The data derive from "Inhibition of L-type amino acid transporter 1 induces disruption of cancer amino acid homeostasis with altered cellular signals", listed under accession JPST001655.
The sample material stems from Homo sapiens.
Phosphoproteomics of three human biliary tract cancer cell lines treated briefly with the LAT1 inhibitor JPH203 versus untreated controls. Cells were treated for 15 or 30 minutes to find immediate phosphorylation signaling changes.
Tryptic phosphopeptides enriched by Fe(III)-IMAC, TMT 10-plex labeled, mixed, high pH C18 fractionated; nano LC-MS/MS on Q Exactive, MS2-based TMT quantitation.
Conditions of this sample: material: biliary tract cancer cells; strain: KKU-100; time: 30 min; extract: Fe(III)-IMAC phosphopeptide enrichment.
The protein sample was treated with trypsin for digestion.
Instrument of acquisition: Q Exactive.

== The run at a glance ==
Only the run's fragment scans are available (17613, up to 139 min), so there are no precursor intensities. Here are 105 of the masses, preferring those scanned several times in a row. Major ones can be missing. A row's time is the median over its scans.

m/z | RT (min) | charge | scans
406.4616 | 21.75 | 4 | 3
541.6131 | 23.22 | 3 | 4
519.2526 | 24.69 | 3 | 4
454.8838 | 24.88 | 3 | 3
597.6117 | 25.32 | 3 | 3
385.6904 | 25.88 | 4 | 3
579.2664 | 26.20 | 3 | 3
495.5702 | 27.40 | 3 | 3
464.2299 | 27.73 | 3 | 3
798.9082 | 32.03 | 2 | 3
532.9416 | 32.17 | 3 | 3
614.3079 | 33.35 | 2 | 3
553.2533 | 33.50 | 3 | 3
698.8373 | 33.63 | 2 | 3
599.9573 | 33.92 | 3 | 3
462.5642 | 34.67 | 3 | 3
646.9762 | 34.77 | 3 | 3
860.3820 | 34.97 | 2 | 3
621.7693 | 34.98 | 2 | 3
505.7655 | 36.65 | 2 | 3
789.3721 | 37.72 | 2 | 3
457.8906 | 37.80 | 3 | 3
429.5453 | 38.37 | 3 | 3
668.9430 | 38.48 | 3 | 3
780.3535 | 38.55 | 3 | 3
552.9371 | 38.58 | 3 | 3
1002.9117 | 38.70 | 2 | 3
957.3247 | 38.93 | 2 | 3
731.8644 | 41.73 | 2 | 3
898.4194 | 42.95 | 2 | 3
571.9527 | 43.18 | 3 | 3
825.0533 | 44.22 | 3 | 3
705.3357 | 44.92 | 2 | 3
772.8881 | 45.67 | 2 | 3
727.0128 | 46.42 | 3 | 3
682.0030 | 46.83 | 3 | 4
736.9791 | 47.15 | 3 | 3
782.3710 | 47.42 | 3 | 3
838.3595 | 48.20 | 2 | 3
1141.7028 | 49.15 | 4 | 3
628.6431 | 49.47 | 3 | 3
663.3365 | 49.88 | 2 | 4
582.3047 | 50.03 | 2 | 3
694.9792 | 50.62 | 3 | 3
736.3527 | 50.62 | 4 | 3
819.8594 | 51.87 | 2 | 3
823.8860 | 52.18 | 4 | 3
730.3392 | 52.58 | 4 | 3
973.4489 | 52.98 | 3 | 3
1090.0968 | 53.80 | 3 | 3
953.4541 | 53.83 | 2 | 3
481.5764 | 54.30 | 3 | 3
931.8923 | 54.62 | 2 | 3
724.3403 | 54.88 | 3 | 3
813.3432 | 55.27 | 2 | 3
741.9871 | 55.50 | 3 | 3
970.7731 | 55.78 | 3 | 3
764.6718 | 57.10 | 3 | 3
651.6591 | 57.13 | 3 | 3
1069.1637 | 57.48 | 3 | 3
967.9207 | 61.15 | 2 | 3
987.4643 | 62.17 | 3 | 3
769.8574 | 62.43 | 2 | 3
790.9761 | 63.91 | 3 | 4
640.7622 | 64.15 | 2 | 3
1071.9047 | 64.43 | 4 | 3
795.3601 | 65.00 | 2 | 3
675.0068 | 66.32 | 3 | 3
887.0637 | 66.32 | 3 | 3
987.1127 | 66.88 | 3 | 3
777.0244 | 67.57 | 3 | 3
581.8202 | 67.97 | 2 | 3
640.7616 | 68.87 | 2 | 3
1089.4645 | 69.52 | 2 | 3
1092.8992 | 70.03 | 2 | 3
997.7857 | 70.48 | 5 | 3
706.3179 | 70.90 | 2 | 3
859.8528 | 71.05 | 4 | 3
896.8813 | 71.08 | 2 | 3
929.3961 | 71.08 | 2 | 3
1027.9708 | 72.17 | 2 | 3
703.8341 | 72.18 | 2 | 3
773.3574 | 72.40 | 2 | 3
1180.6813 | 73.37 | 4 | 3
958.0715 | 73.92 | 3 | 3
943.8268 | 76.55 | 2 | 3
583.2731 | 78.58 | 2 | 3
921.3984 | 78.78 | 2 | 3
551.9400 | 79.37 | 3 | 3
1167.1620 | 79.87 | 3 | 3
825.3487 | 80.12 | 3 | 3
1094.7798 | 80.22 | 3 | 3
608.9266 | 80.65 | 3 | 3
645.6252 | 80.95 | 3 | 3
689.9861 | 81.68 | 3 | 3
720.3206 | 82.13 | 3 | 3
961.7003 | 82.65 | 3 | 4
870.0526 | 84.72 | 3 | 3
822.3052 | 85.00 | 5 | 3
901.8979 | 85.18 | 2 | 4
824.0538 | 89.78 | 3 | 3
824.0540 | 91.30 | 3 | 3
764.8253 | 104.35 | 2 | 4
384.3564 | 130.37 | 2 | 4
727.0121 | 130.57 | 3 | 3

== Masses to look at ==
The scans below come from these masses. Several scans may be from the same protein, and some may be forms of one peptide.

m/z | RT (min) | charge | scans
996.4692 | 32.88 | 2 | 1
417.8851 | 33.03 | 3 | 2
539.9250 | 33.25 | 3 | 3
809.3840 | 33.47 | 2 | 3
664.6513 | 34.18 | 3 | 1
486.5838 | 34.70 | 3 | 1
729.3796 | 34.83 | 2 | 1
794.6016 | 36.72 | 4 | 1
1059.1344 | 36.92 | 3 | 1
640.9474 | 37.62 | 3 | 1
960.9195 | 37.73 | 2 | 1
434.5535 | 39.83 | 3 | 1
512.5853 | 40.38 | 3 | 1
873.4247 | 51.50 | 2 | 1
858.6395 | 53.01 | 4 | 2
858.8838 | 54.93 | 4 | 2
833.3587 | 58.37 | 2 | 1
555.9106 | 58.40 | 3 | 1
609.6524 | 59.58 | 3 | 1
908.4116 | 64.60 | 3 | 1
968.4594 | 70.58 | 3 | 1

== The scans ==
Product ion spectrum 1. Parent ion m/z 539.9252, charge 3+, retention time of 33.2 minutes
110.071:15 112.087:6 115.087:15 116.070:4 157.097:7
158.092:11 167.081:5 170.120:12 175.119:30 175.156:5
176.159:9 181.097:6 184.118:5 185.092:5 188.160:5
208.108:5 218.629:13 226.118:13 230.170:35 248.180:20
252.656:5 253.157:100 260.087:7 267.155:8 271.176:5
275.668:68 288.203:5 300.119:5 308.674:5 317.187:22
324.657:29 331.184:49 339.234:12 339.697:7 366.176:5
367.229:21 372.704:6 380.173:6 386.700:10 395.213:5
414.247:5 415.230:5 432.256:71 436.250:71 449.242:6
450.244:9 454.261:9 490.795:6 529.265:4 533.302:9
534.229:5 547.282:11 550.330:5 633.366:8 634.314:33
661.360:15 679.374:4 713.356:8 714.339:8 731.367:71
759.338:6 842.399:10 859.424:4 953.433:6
First choice: [TMT6plex]-HS[Phospho]PQQPSN[Deamidated]GSLR (confidence 90%)
Protein: Tight junction protein 1 (TJP1, Q07157)
Peak labels:
imm. H: 110.071
imm. R-NH3: 112.087
internal PS-CO: 157.097
y1-NH3: 158.092
internal PS-H2O: 167.081
y1: 175.119
b1^2: 184.118
internal PS: 185.092
b2-H3PO4^2: 218.629
internal PQ: 226.118
whole tag: 230.170
internal SN[Deamidated]G: 260.087
b3-H3PO4^2: 267.155
y2-NH3: 271.176
y2: 288.203
internal PSN[Deamidated]: 300.119
b4-H3PO4^2: 331.184
a1: 339.234
b1: 367.229
b4^2: 380.173
b5-H3PO4^2: 395.213
y4-H2O: 414.247
y4-NH3: 415.230
y4: 432.256
b2-H3PO4: 436.250
b3-H3PO4: 533.302
b2: 534.229
y5: 547.282
y6: 634.314
b4-H3PO4: 661.360
y7-H2O: 713.356
y7-NH3: 714.339
y7: 731.367
b4: 759.338
y8-NH3: 842.399
y8: 859.424

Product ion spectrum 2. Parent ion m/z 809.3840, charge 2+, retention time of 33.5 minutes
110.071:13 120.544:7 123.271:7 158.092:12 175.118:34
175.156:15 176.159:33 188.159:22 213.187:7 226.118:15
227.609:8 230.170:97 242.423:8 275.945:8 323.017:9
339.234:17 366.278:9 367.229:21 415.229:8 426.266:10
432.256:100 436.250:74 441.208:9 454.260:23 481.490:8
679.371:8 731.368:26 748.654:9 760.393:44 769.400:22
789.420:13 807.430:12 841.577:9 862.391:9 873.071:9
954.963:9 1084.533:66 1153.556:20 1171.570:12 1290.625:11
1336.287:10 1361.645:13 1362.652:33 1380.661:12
Same neutral mass as scan 1, in a different charge state and at about the same time. A modification may sit on another residue here, which would move the fragments between the two sites. Recurring here: scan 1's b1, y1 and y4.
First choice: [TMT6plex]-HSPQQPS[Phospho]N[Deamidated]GSLR (confidence 75%)
Protein: Tight junction protein 1 (TJP1, Q07157), if the peptide is right
Peak labels:
imm. H: 110.071
y1-NH3: 158.092
y1: 175.118
internal PQ: 226.118
whole tag: 230.170
a1: 339.234
b1: 367.229
y4-NH3: 415.229
a2: 426.266
y4: 432.256
b2-H2O: 436.250
internal SPQQ: 441.208
b2: 454.260
b4: 679.371
precursor-H3PO4^2: 760.393
b5-H2O: 789.420
b5: 807.430
y11-H3PO4: 1153.556

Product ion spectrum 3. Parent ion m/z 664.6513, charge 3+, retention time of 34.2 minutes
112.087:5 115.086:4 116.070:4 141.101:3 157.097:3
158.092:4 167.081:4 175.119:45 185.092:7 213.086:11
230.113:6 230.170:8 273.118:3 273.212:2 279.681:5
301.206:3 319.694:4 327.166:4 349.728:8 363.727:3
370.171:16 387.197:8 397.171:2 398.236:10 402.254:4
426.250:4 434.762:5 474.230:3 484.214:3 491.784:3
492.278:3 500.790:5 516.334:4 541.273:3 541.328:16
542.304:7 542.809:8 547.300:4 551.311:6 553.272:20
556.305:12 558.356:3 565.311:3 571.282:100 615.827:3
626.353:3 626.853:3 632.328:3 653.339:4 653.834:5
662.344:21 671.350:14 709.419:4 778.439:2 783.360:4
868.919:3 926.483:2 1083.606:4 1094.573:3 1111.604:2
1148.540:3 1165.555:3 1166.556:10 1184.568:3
First choice: [TMT6plex]-ATRPAS[Phospho]TSQPDPSPDR (confidence 85%); alternatively [TMT6plex]-ATRPASTS[Phospho]QPDPSPDR (confidence 5%)
Protein: B-cell lymphoma 3 protein (BCL3, P20749)
Peak labels under the best match:
imm. R-NH3: 112.087
internal PS-CO: 157.097
y1-NH3: 158.092
internal PS-H2O: 167.081
y1: 175.119
internal PS: 185.092
internal PD: 213.086
whole tag: 230.170
y2-NH3: 273.118
a1: 273.212
b3^2: 279.681
b1: 301.206
b4-NH3^2: 319.694
b5^2: 363.727
y3-NH3: 370.171
y3: 387.197
internal PDPS: 397.171
b6-H3PO4^2: 398.236
b2: 402.254
y4: 474.230
b8-H3PO4^2: 492.278
b3-NH3: 541.328
y5-H2O: 553.272
b9-H3PO4^2: 556.305
b3: 558.356
y5: 571.282
b11-H3PO4^2: 662.344
b5-NH3: 709.419
y7: 783.360
b9-H3PO4: 1111.604

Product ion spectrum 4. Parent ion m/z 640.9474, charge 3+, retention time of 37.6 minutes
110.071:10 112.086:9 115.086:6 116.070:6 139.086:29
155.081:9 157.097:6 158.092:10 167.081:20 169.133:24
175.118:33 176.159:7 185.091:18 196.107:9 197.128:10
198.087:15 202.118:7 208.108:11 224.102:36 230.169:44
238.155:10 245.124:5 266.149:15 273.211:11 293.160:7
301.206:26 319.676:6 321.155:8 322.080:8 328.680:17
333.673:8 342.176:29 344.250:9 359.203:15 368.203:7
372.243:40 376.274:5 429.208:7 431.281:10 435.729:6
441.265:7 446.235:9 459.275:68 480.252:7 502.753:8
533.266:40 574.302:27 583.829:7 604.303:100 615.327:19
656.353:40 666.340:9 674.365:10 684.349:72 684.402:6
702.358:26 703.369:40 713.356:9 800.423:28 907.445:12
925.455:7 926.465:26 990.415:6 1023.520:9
First choice: [TMT6plex]-AASSSS[Phospho]PGS[Phospho]PVASSPSR (confidence 50%); alternatively [TMT6plex]-AASSS[Phospho]SPGS[Phospho]PVASSPSR (confidence 25%); alternatively [TMT6plex]-AASS[Phospho]SSPGS[Phospho]PVASSPSR (confidence 20%)
Protein: Golgi-specific brefeldin A-resistance guanine nucleotide exchange factor 1 (GBF1, Q92538)
Peak labels under the best match:
imm. R-NH3: 112.086
internal PG: 155.081
internal SP-CO: 157.097
y1-NH3: 158.092
internal SP-H2O: 167.081
internal PV-CO: 169.133
y1: 175.118
internal SP: 185.091
internal PV: 197.128
whole tag: 230.169
y2-NH3: 245.124
a1: 273.211
b1: 301.206
internal S[Phospho]PG: 322.080
y3-NH3: 342.176
a2: 344.250
y3: 359.203
b2: 372.243
y4-NH3: 429.208
a3: 431.281
b3-H2O: 441.265
y4: 446.235
b3: 459.275
y5: 533.266
y6: 604.303
b5-H2O: 615.327
b6-H3PO4: 702.358
y7: 703.369
y8: 800.423
y10-H3PO4: 926.465
y11-H3PO4: 1023.520

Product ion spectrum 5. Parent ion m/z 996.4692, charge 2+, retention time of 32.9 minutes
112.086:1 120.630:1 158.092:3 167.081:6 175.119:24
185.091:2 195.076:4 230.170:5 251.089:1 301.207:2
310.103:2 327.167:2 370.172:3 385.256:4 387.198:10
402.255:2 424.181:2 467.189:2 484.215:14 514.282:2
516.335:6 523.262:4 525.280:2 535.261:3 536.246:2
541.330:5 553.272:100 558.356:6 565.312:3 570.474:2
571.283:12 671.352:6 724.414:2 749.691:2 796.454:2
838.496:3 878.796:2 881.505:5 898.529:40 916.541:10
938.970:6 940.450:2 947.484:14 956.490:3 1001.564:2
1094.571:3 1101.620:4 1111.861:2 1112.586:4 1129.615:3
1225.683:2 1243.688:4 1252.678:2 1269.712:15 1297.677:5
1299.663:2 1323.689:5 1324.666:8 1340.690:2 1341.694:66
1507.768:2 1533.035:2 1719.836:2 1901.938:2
Same neutral mass as scan 3, in a different charge state. A modification may sit on another residue here, which would move the fragments between the two sites. Recurring here: scan 3's b1, b2, b3, y1 and y3.
First choice: [TMT6plex]-ATRPASTSQPDPS[Phospho]PDR (confidence 99%)
Protein: B-cell lymphoma 3 protein (BCL3, P20749)
Peak labels:
imm. R-NH3: 112.086
y1-NH3: 158.092
y1: 175.119
whole tag: 230.170
b1: 301.207
y3-NH3: 370.172
y3: 387.198
b2: 402.255
b3-NH3: 541.330
y5-H3PO4: 553.272
b3: 558.356
b9^2: 565.312
b11^2: 671.352
b6-NH3: 796.454
precursor-H3PO4^2: 947.484
b8: 1001.564
a9: 1101.620
b9-NH3: 1112.586
b9: 1129.615
b11-H2O: 1323.689
b11-NH3: 1324.666
b11: 1341.694
b13-H3PO4: 1507.768
b15-H3PO4: 1719.836

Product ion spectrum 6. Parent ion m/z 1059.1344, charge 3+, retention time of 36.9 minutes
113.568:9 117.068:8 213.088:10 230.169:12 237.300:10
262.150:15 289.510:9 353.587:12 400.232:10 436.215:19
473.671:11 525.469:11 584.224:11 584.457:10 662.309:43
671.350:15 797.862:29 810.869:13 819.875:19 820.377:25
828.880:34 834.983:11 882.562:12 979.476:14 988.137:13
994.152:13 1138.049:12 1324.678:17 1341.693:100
First choice: [TMT6plex]-ATRPASTSQPDPS[Phospho]PDRSANTS[Phospho]PESSSR (confidence 40%); alternatively [TMT6plex]-ATRPASTSQPDPSPDRS[Phospho]ANTS[Phospho]PESSSR (confidence 5%)
Protein: B-cell lymphoma 3 protein (BCL3, P20749), if the peptide is right
Peak labels under the best match:
whole tag: 230.169
y2: 262.150
y4: 436.215
y6: 662.309
b11^2: 671.350
b11-NH3: 1324.678
b11: 1341.693

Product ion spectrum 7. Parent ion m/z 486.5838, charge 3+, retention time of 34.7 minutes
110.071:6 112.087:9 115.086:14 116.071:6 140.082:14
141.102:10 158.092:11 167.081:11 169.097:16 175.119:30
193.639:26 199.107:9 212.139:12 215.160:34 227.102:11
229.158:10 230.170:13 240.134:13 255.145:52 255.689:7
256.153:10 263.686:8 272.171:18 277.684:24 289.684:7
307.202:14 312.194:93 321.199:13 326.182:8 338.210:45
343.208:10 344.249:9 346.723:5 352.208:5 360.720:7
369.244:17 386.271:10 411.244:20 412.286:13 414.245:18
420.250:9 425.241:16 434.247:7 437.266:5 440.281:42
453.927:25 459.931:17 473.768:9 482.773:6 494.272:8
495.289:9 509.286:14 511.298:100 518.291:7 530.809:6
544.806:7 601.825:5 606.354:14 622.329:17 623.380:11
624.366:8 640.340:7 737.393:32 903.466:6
First choice: [TMT6plex]-RAPS[Phospho]PEPAAPR (confidence 99%)
Protein: B-cell lymphoma 3 protein (BCL3, P20749)
Peak labels:
imm. R-NH3: 112.087
internal AP-CO: 141.102
y1-NH3: 158.092
internal AP: 169.097
y1: 175.119
b1^2: 193.639
internal PE-CO: 199.107
internal PE: 227.102
b2^2: 229.158
whole tag: 230.170
internal PAA: 240.134
y2-NH3: 255.145
y5^2: 256.153
y2: 272.171
b3^2: 277.684
b4-H3PO4^2: 312.194
y3-NH3: 326.182
y3: 343.208
b5-H3PO4^2: 360.720
b1: 386.271
y4: 414.245
b6-H3PO4^2: 425.241
b2-NH3: 440.281
precursor-H3PO4^3: 453.927
b7-H3PO4^2: 473.768
y5-NH3: 494.272
b8-H3PO4^2: 509.286
y5: 511.298
b9-H3PO4^2: 544.806
y6-H2O: 622.329
b4-H3PO4: 623.380
y6: 640.340
y7: 737.393
y9-H3PO4: 903.466

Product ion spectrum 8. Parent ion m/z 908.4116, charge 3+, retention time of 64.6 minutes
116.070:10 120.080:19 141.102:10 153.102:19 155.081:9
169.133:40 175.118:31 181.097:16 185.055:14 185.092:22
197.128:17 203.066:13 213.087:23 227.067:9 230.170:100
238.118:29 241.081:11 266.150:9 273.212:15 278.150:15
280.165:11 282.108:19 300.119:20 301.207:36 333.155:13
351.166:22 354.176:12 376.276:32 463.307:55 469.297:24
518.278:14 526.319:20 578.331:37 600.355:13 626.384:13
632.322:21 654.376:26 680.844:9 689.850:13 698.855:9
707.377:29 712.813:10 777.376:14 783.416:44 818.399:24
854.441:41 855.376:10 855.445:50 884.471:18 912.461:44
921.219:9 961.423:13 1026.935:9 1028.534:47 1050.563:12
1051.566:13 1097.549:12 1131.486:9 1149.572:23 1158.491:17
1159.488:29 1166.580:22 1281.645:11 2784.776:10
First choice: [TMT6plex]-APAGQEEPGT[Phospho]PPSS[Phospho]PLSAEQLDR (confidence 90%); alternatively [TMT6plex]-APAGQEEPGT[Phospho]PPS[Phospho]SPLSAEQLDR (confidence 5%)
Protein: Uracil-DNA glycosylase (UNG, P13051)
Peak labels under the best match:
y1: 175.118
whole tag: 230.170
y4^2: 266.150
a1: 273.212
b1: 301.207
internal PAGQ: 354.176
b3: 469.297
b4: 526.319
a5: 626.384
b5: 654.376
y13-H3PO4^2: 689.850
b6: 783.416
y7: 818.399
a7: 884.471
b7: 912.461
y9: 1028.534
y10-H3PO4: 1097.549
b10-H3PO4: 1149.572
y12-H3PO4: 1281.645

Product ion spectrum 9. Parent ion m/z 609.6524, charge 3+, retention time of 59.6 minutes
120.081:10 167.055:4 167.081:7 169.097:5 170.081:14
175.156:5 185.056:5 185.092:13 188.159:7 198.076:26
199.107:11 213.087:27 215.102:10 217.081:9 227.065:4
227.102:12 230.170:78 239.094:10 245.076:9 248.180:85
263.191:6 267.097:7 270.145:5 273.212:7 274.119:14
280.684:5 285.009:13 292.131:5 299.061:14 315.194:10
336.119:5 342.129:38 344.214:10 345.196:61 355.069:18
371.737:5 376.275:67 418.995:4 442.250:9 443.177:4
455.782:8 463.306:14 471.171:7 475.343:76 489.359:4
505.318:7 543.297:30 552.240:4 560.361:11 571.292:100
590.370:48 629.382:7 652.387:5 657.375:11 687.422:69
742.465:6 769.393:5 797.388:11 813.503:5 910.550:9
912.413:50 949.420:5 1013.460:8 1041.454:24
First choice: [TMT6plex]-DPEPEDEVPDVK[TMT6plex] (confidence 99%)
Protein: Small ribosomal subunit protein uS5m (MRPS5, P82675)
Peak labels:
internal PD-CO: 185.092
internal PE-CO: 199.107
internal PD: 213.087
internal DV: 215.102
internal ED-CO: 217.081
internal ED-H2O: 227.065
internal PE: 227.102
whole tag: 230.170
internal ED: 245.076
internal PED: 342.129
y4^2: 344.214
b1: 345.196
y1: 376.275
b2: 442.250
internal EPED: 471.171
y2: 475.343
a3: 543.297
b3: 571.292
y3: 590.370
y4: 687.422
a5: 769.393
b5: 797.388
b6: 912.413
a7: 1013.460
b7: 1041.454

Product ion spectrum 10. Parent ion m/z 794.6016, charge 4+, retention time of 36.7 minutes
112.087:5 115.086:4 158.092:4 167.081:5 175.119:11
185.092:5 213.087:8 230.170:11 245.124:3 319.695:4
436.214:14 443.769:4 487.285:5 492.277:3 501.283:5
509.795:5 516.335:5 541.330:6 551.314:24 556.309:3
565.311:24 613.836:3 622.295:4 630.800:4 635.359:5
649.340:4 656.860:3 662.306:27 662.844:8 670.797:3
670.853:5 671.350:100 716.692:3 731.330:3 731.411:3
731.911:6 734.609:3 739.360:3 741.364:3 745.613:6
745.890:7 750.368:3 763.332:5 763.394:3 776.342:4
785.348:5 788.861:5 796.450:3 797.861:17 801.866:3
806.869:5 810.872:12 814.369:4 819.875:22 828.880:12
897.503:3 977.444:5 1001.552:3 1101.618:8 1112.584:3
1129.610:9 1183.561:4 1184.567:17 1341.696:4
Relative to scan 5, this peptide measures about 1183.45 Da heavier. Recurring here: that scan's b8, b9, b9^2, b11, b11^2 and y1.
First choice: [TMT6plex]-ATRPASTSQPDPS[Phospho]PDRSANTS[Phospho]PESSSR (confidence 55%); alternatively [TMT6plex]-ATRPASTSQPDPSPDRS[Phospho]ANTS[Phospho]PESSSR (confidence 15%); alternatively [TMT6plex]-ATRPASTSQPDPSPDRSANT[Phospho]S[Phospho]PESSSR (confidence 10%)
Protein: B-cell lymphoma 3 protein (BCL3, P20749), if the peptide is right
Peak labels under the best match:
imm. R-NH3: 112.087
y1-NH3: 158.092
y1: 175.119
internal PD-CO: 185.092
internal PD: 213.087
whole tag: 230.170
y2-NH3: 245.124
b4-NH3^2: 319.695
y4: 436.214
b8-H2O^2: 492.277
b8^2: 501.283
b3-NH3: 541.330
b9-H2O^2: 556.309
b9^2: 565.311
b10^2: 613.836
y12-H3PO4^2: 630.800
y6: 662.306
b11-NH3^2: 662.844
b11^2: 671.350
y7-H3PO4: 731.330
b6-NH3: 796.450
b7-NH3: 897.503
b8: 1001.552
a9: 1101.618
b9-NH3: 1112.584
b9: 1129.610
b11: 1341.696

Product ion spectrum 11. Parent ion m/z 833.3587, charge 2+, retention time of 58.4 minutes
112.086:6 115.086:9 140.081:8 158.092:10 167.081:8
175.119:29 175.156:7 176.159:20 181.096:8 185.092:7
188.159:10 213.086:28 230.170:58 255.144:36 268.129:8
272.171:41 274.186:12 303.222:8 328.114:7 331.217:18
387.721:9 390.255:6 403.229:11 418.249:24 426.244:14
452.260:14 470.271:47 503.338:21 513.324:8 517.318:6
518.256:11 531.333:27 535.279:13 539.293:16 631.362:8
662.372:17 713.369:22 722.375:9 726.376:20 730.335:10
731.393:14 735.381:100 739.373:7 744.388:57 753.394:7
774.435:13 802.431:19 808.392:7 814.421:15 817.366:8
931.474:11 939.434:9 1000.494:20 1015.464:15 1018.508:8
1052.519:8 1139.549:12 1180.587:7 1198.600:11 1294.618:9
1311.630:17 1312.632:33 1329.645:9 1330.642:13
First choice: [TMT6plex]-TSLMS[Phospho]AES[Phospho]PTPR (confidence 50%); alternatively [TMT6plex]-TSLMS[Phospho]AESPT[Phospho]PR (confidence 45%)
Protein: Presenilin-2 (PSEN2, P49810)
Peak labels under the best match:
imm. R-NH3: 112.086
y1-NH3: 158.092
y1: 175.119
whole tag: 230.170
y2-NH3: 255.144
y2: 272.171
a1: 303.222
b1: 331.217
a2: 390.255
b2: 418.249
y4-H2O: 452.260
y4: 470.271
a3: 503.338
b3-H2O: 513.324
b3: 531.333
y5-H3PO4: 539.293
b4: 662.372
b5-H3PO4: 731.393
y7-H3PO4: 739.373
b6-H3PO4: 802.431
b7-H3PO4: 931.474

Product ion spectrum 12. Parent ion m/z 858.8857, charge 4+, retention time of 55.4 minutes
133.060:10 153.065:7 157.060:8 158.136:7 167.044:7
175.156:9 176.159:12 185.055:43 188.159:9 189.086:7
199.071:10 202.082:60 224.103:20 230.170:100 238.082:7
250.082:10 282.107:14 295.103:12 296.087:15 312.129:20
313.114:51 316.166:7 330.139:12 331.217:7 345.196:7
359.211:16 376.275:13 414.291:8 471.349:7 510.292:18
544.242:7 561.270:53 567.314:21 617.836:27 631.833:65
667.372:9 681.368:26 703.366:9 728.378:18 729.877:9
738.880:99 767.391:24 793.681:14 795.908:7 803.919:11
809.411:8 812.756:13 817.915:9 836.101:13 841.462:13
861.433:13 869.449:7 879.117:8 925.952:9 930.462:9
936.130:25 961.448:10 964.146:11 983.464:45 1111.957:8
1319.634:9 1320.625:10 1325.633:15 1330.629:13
First choice: [TMT6plex]-ESDTK[TMT6plex]NEVN[Deamidated]GTS[Phospho]EDIK[TMT6plex]SEGDTQS[Phospho]N (confidence 90%)
Protein: Luc7-like protein 3 (LUC7L3, O95232)
Peak labels:
y1: 133.060
y2-H3PO4: 202.082
whole tag: 230.170
y3-H3PO4: 330.139
a1: 331.217
b1: 359.211
b5^2: 510.292
b3: 561.270
b6^2: 567.314
b7^2: 631.833
b8^2: 681.368
b9-H2O^2: 729.877
b9^2: 738.880
b10^2: 767.391
b11^2: 817.915

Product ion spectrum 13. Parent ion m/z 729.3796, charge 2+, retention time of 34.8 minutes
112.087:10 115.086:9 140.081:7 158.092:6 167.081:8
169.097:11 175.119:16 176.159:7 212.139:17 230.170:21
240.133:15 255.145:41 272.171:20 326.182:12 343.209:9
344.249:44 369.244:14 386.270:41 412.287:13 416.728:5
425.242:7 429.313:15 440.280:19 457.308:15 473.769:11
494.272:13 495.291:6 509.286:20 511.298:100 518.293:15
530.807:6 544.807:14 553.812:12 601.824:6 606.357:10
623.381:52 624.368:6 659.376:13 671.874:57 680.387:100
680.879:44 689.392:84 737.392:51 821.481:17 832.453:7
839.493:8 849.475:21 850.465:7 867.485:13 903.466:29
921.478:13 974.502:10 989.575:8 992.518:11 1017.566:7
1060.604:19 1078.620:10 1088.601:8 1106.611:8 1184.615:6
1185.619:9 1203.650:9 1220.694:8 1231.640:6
Same neutral mass as scan 7, in a different charge state and at about the same time. Recurring here: that scan's b1, y1, y2, y3, y5 and y7.
First choice: [TMT6plex]-RAPS[Phospho]PEPAAPR (confidence 99%)
Protein: B-cell lymphoma 3 protein (BCL3, P20749)
Peak labels:
imm. R-NH3: 112.087
y1-NH3: 158.092
internal AP: 169.097
y1: 175.119
whole tag: 230.170
internal PAA: 240.133
y2-NH3: 255.145
y2: 272.171
y3-NH3: 326.182
y3: 343.209
b1: 386.270
b6-H3PO4^2: 425.242
a2: 429.313
b2-NH3: 440.280
b2: 457.308
b7-H3PO4^2: 473.769
y5-NH3: 494.272
b8-H3PO4^2: 509.286
y5: 511.298
b9-H3PO4^2: 544.807
b4-H3PO4: 623.381
precursor-H3PO4^2: 680.387
y7: 737.392
b6-H3PO4: 849.475
y9-H3PO4: 903.466
y10-H3PO4: 974.502
b8-H3PO4: 1017.566
b9-H3PO4: 1088.601

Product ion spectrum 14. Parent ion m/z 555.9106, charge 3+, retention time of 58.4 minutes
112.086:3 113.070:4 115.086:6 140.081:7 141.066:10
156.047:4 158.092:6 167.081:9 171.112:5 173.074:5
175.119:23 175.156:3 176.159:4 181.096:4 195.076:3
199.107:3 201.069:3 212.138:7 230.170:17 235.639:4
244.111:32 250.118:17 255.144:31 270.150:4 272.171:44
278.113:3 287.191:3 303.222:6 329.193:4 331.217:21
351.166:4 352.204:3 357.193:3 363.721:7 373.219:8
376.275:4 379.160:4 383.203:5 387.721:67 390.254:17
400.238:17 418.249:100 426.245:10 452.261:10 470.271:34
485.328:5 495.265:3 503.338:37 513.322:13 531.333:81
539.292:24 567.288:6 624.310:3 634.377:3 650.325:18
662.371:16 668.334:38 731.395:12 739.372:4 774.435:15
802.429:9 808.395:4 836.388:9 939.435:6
First choice: [TMT6plex]-TSLMS[Phospho]AES[Phospho]PTPR (confidence 99%)
Protein: Presenilin-2 (PSEN2, P49810)
Peak labels:
imm. R-NH3: 112.086
y1-NH3: 158.092
internal PT-CO: 171.112
y1: 175.119
internal PT-H2O: 181.096
internal PT: 199.107
whole tag: 230.170
y4^2: 235.639
y2-NH3: 255.144
y5-H3PO4^2: 270.150
y2: 272.171
a1: 303.222
b1: 331.217
y3: 373.219
a2: 390.254
b2-H2O: 400.238
b2: 418.249
y4-H2O: 452.261
y4: 470.271
a3: 503.338
b3-H2O: 513.322
b3: 531.333
y5-H3PO4: 539.292
a4: 634.377
b4: 662.371
y6-H3PO4: 668.334
b5-H3PO4: 731.395
y7-H3PO4: 739.372
b6-H3PO4: 802.429

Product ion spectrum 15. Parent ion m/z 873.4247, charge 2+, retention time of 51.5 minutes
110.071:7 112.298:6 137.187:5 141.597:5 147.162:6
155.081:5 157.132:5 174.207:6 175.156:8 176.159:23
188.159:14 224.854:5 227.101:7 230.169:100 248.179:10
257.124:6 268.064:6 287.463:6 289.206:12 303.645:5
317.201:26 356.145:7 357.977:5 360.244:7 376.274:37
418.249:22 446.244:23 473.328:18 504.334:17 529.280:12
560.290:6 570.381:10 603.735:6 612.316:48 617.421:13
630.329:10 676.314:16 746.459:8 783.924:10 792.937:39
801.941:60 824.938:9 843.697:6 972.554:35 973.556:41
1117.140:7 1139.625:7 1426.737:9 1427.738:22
First choice: [TMT6plex]-SEM[Oxidation]T[Phospho]PEELQK[TMT6plex] (confidence 98%)
Protein: Small nuclear ribonucleoprotein Sm D2 (SNRPD2, P62316)
Peak labels:
whole tag: 230.169
a1: 289.206
b1: 317.201
internal PEE: 356.145
y1: 376.274
a2: 418.249
b2: 446.244
y2: 504.334
b3-CH4SO: 529.280
y3: 617.421
b4-H3PO4: 676.314
y4: 746.459
y6: 972.554
y6 isotope: 973.556

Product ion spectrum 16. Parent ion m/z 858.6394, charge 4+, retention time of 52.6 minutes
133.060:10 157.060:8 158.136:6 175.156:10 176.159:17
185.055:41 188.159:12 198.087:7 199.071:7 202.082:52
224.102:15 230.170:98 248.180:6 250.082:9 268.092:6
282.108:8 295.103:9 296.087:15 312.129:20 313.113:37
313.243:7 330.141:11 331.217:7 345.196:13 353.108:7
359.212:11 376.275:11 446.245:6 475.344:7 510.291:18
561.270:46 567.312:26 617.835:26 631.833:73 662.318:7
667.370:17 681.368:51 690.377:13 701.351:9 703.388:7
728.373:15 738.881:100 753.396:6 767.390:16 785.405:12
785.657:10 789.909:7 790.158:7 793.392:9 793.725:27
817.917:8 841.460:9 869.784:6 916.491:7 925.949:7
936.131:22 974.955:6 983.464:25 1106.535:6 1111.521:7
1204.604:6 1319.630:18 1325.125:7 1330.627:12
First choice: [TMT6plex]-ESDTK[TMT6plex]NEVNGTSEDIK[TMT6plex]S[Phospho]EGDTQS[Phospho]N (confidence 25%); alternatively [TMT6plex]-ESDTK[TMT6plex]NEVNGTS[Phospho]EDIK[TMT6plex]SEGDTQS[Phospho]N (confidence 25%); alternatively [TMT6plex]-ESDTK[TMT6plex]NEVNGT[Phospho]SEDIK[TMT6plex]SEGDTQS[Phospho]N (confidence 20%); alternatively [TMT6plex]-ESDTK[TMT6plex]NEVNGTSEDIK[TMT6plex]SEGDT[Phospho]QS[Phospho]N (confidence 15%)
Protein: Luc7-like protein 3 (LUC7L3, O95232)
Peak labels under the best match:
y1: 133.060
y2-H3PO4: 202.082
whole tag: 230.170
y3-H3PO4: 330.141
a1: 331.217
b1: 359.212
b2: 446.245
b5^2: 510.291
b3: 561.270
b6^2: 567.312
b7^2: 631.833
b4: 662.318
b8^2: 681.368
internal IK[TMT6plex]S[Phospho]E: 767.390

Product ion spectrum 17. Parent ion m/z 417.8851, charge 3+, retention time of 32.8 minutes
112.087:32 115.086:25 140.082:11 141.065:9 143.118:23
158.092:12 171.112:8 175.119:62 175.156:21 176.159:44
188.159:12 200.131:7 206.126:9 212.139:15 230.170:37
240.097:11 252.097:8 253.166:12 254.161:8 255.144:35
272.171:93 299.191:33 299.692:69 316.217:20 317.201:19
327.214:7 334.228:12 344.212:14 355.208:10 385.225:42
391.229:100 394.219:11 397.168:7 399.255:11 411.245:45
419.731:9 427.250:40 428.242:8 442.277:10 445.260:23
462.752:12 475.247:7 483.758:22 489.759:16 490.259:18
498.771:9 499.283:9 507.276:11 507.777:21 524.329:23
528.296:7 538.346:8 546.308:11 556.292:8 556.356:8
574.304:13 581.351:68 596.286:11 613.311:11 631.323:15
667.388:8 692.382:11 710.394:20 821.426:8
First choice: [TMT6plex]-S[Phospho]QERGPLR (confidence 70%); alternatively [TMT6plex]-S[Phospho]QERGLPR (confidence 30%)
Protein: YLP motif-containing protein 1 (YLPM1, P49750), if the peptide is right
Peak labels under the best match:
imm. R-NH3: 112.087
y1-NH3: 158.092
y1: 175.119
y5^3: 200.131
whole tag: 230.170
y5^2: 299.692
y6-H2O^2: 355.208
precursor-H3PO4^3: 385.225
b1: 397.168
y7-NH3^2: 419.731
b2-H3PO4: 427.250
y7^2: 428.242
y4: 442.277
b3-H3PO4: 556.292
y5-NH3: 581.351
y6-NH3: 710.394

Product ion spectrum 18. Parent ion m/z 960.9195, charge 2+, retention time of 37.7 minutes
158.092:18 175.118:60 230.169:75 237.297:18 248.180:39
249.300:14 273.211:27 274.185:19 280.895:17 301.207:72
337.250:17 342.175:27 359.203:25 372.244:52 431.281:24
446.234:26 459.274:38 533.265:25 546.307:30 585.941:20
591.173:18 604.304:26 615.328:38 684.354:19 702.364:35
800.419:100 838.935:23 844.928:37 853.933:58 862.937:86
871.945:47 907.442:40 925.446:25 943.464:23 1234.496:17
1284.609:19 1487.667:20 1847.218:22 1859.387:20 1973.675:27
First choice: [TMT6plex]-AASSSS[Phospho]PGS[Phospho]PVASSPSR (confidence 55%); alternatively [TMT6plex]-AASSS[Phospho]SPGS[Phospho]PVASSPSR (confidence 40%)
Protein: Golgi-specific brefeldin A-resistance guanine nucleotide exchange factor 1 (GBF1, Q92538)
Peak labels under the best match:
y1-NH3: 158.092
y1: 175.118
whole tag: 230.169
a1: 273.211
b1: 301.207
y3-NH3: 342.175
y3: 359.203
b2: 372.244
a3: 431.281
y4: 446.234
b3: 459.274
y5: 533.265
b4: 546.307
y6: 604.304
b5-H2O: 615.328
b6-H3PO4: 702.364
y8: 800.419

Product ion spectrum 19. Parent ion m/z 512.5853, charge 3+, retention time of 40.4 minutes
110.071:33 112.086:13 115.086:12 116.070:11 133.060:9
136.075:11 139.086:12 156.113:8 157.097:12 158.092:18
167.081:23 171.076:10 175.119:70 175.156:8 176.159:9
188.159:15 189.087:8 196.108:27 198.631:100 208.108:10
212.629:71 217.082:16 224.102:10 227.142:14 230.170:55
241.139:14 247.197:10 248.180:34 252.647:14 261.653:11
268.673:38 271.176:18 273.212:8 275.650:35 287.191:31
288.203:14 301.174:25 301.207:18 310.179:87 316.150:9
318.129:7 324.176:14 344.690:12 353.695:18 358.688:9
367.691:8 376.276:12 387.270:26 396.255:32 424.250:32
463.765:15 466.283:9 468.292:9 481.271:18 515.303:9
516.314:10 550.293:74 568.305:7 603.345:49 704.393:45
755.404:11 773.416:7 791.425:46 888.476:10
First choice: [TMT6plex]-GHGS[Phospho]PSTSEVLR (confidence 99%)
Protein: GPI ethanolamine phosphate transferase 2, catalytic subunit (PIGG, Q5H8A4)
Peak labels:
imm. H: 110.071
imm. R-NH3: 112.086
y1-NH3: 158.092
internal ST-H2O: 171.076
y1: 175.119
internal ST: 189.087
b2^2: 212.629
internal SE: 217.082
whole tag: 230.170
b3^2: 241.139
y2-NH3: 271.176
b4-H3PO4^2: 275.650
b1: 287.191
y2: 288.203
internal SEV: 316.150
internal TSE: 318.129
b5-H3PO4^2: 324.176
b6-H3PO4^2: 367.691
y3: 387.270
a2: 396.255
b2: 424.250
b3: 481.271
y4: 516.314
b4-H3PO4: 550.293
y5: 603.345
y6: 704.393
y7-H2O: 773.416
y7: 791.425
y8: 888.476

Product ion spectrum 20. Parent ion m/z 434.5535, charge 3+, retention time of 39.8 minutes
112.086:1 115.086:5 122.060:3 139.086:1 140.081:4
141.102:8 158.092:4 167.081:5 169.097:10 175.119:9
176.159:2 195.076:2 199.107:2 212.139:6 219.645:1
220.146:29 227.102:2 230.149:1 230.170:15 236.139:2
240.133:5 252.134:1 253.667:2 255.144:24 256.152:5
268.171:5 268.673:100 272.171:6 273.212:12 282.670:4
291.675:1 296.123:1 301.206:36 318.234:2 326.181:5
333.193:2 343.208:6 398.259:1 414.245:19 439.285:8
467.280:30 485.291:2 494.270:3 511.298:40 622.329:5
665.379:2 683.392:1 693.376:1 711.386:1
Compared with scan 7, this peptide measures about 156.09 Da lighter. The peaks in common include scan 7's y1, y2, y3, y4, y5 and y5^2.
First choice: [TMT6plex]-APS[Phospho]PEPAAPR (confidence 99%)
Protein: B-cell lymphoma 3 protein (BCL3, P20749)
Peak labels:
imm. R-NH3: 112.086
internal PA-CO: 141.102
y1-NH3: 158.092
internal PA: 169.097
y1: 175.119
internal PE-CO: 199.107
internal PE: 227.102
whole tag: 230.170
internal PAA: 240.133
y2-NH3: 255.144
y5^2: 256.152
y2: 272.171
a1: 273.212
b1: 301.206
y3-NH3: 326.181
y3: 343.208
b2: 398.259
y4: 414.245
b3-H3PO4: 467.280
y5-NH3: 494.270
y5: 511.298
y6-H2O: 622.329
b5-H3PO4: 693.376

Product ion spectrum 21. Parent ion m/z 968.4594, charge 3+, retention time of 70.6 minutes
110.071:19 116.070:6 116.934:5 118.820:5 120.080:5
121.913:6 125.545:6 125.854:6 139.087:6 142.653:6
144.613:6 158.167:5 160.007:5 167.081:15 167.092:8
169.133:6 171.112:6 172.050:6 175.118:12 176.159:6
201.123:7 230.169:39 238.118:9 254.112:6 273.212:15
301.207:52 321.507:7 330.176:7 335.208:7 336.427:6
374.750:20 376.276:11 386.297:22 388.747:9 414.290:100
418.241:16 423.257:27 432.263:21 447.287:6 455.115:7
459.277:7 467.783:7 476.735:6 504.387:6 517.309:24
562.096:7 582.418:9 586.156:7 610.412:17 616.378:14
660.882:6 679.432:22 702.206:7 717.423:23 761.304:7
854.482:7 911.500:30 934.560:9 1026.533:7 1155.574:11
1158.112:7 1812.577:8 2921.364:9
First choice: [TMT6plex]-AIPVS[Phospho]PSAVEEDEDEDGHTVVATAR (confidence 95%)
Protein: Tight junction protein 1 (TJP1, Q07157)
Peak labels:
imm. H: 110.071
internal AV: 171.112
y1: 175.118
internal TV: 201.123
whole tag: 230.169
a1: 273.212
b1: 301.207
y3-NH3: 330.176
a2: 386.297
b2: 414.290
y4: 418.241
y5: 517.309
a4: 582.418
b4: 610.412
y6: 616.378
b5-H3PO4: 679.432
y7: 717.423
y8: 854.482
y9: 911.500
b8-H3PO4: 934.560
y10: 1026.533
y11: 1155.574

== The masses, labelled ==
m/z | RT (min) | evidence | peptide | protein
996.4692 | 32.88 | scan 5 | [TMT6plex]-ATRPASTSQPDPS[Phospho]PDR | BCL3
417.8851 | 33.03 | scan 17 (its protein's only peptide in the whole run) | [TMT6plex]-S[Phospho]QERGPLR (uncertain) | YLPM1, if the peptide is right (rests on one peptide)
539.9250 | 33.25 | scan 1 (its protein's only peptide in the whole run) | [TMT6plex]-HS[Phospho]PQQPSN[Deamidated]GSLR | TJP1 (rests on one peptide)
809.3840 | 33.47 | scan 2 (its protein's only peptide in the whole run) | [TMT6plex]-HSPQQPS[Phospho]N[Deamidated]GSLR (uncertain) | TJP1, if the peptide is right (rests on one peptide)
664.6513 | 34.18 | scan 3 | [TMT6plex]-ATRPAS[Phospho]TSQPDPSPDR (site uncertain) | BCL3
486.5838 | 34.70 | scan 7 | [TMT6plex]-RAPS[Phospho]PEPAAPR | BCL3
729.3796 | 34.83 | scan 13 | [TMT6plex]-RAPS[Phospho]PEPAAPR | BCL3
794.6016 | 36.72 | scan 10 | [TMT6plex]-ATRPASTSQPDPS[Phospho]PDRSANTS[Phospho]PESSSR (uncertain) | BCL3, if the peptide is right
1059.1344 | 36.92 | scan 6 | [TMT6plex]-ATRPASTSQPDPS[Phospho]PDRSANTS[Phospho]PESSSR (only a guess) | BCL3, if the peptide is right
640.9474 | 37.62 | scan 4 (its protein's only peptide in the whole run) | [TMT6plex]-AASSSS[Phospho]PGS[Phospho]PVASSPSR (site uncertain) | GBF1 (rests on one peptide)
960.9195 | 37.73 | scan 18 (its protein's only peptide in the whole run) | [TMT6plex]-AASSSS[Phospho]PGS[Phospho]PVASSPSR (site uncertain) | GBF1 (rests on one peptide)
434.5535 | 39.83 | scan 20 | [TMT6plex]-APS[Phospho]PEPAAPR | BCL3
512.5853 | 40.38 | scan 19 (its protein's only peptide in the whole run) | [TMT6plex]-GHGS[Phospho]PSTSEVLR | PIGG (rests on one peptide)
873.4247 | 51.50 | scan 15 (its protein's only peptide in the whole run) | [TMT6plex]-SEM[Oxidation]T[Phospho]PEELQK[TMT6plex] | SNRPD2 (rests on one peptide)
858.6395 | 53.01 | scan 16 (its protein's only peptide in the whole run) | [TMT6plex]-ESDTK[TMT6plex]NEVNGTSEDIK[TMT6plex]S[Phospho]EGDTQS[Phospho]N (site uncertain) | LUC7L3 (rests on one peptide)
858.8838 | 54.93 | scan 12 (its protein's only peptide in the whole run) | [TMT6plex]-ESDTK[TMT6plex]NEVN[Deamidated]GTS[Phospho]EDIK[TMT6plex]SEGDTQS[Phospho]N | LUC7L3 (rests on one peptide)
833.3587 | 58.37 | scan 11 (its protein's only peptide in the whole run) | [TMT6plex]-TSLMS[Phospho]AES[Phospho]PTPR (site uncertain) | PSEN2 (rests on one peptide)
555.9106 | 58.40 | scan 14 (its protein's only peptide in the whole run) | [TMT6plex]-TSLMS[Phospho]AES[Phospho]PTPR | PSEN2 (rests on one peptide)
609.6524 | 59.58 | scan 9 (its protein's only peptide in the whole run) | [TMT6plex]-DPEPEDEVPDVK[TMT6plex] | MRPS5 (rests on one peptide)
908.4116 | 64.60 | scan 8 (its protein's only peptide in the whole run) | [TMT6plex]-APAGQEEPGT[Phospho]PPSS[Phospho]PLSAEQLDR (site uncertain) | UNG (rests on one peptide)
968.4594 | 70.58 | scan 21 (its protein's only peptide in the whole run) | [TMT6plex]-AIPVS[Phospho]PSAVEEDEDEDGHTVVATAR | TJP1 (rests on one peptide)

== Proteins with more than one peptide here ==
- Scans 1 and 21: 2 peptides of Tight junction protein 1 (TJP1, Q07157). These scans cover residues 328-339 and 1613-1637 of its 1748 residues. Scan 2 may belong here too.
- Scans 3, 5, 7, 13 and 20: 3 peptides of B-cell lymphoma 3 protein (BCL3, P20749). These scans cover residues 38-48 and 362-377 of its 454 residues. Scans 6 and 10 may belong here too.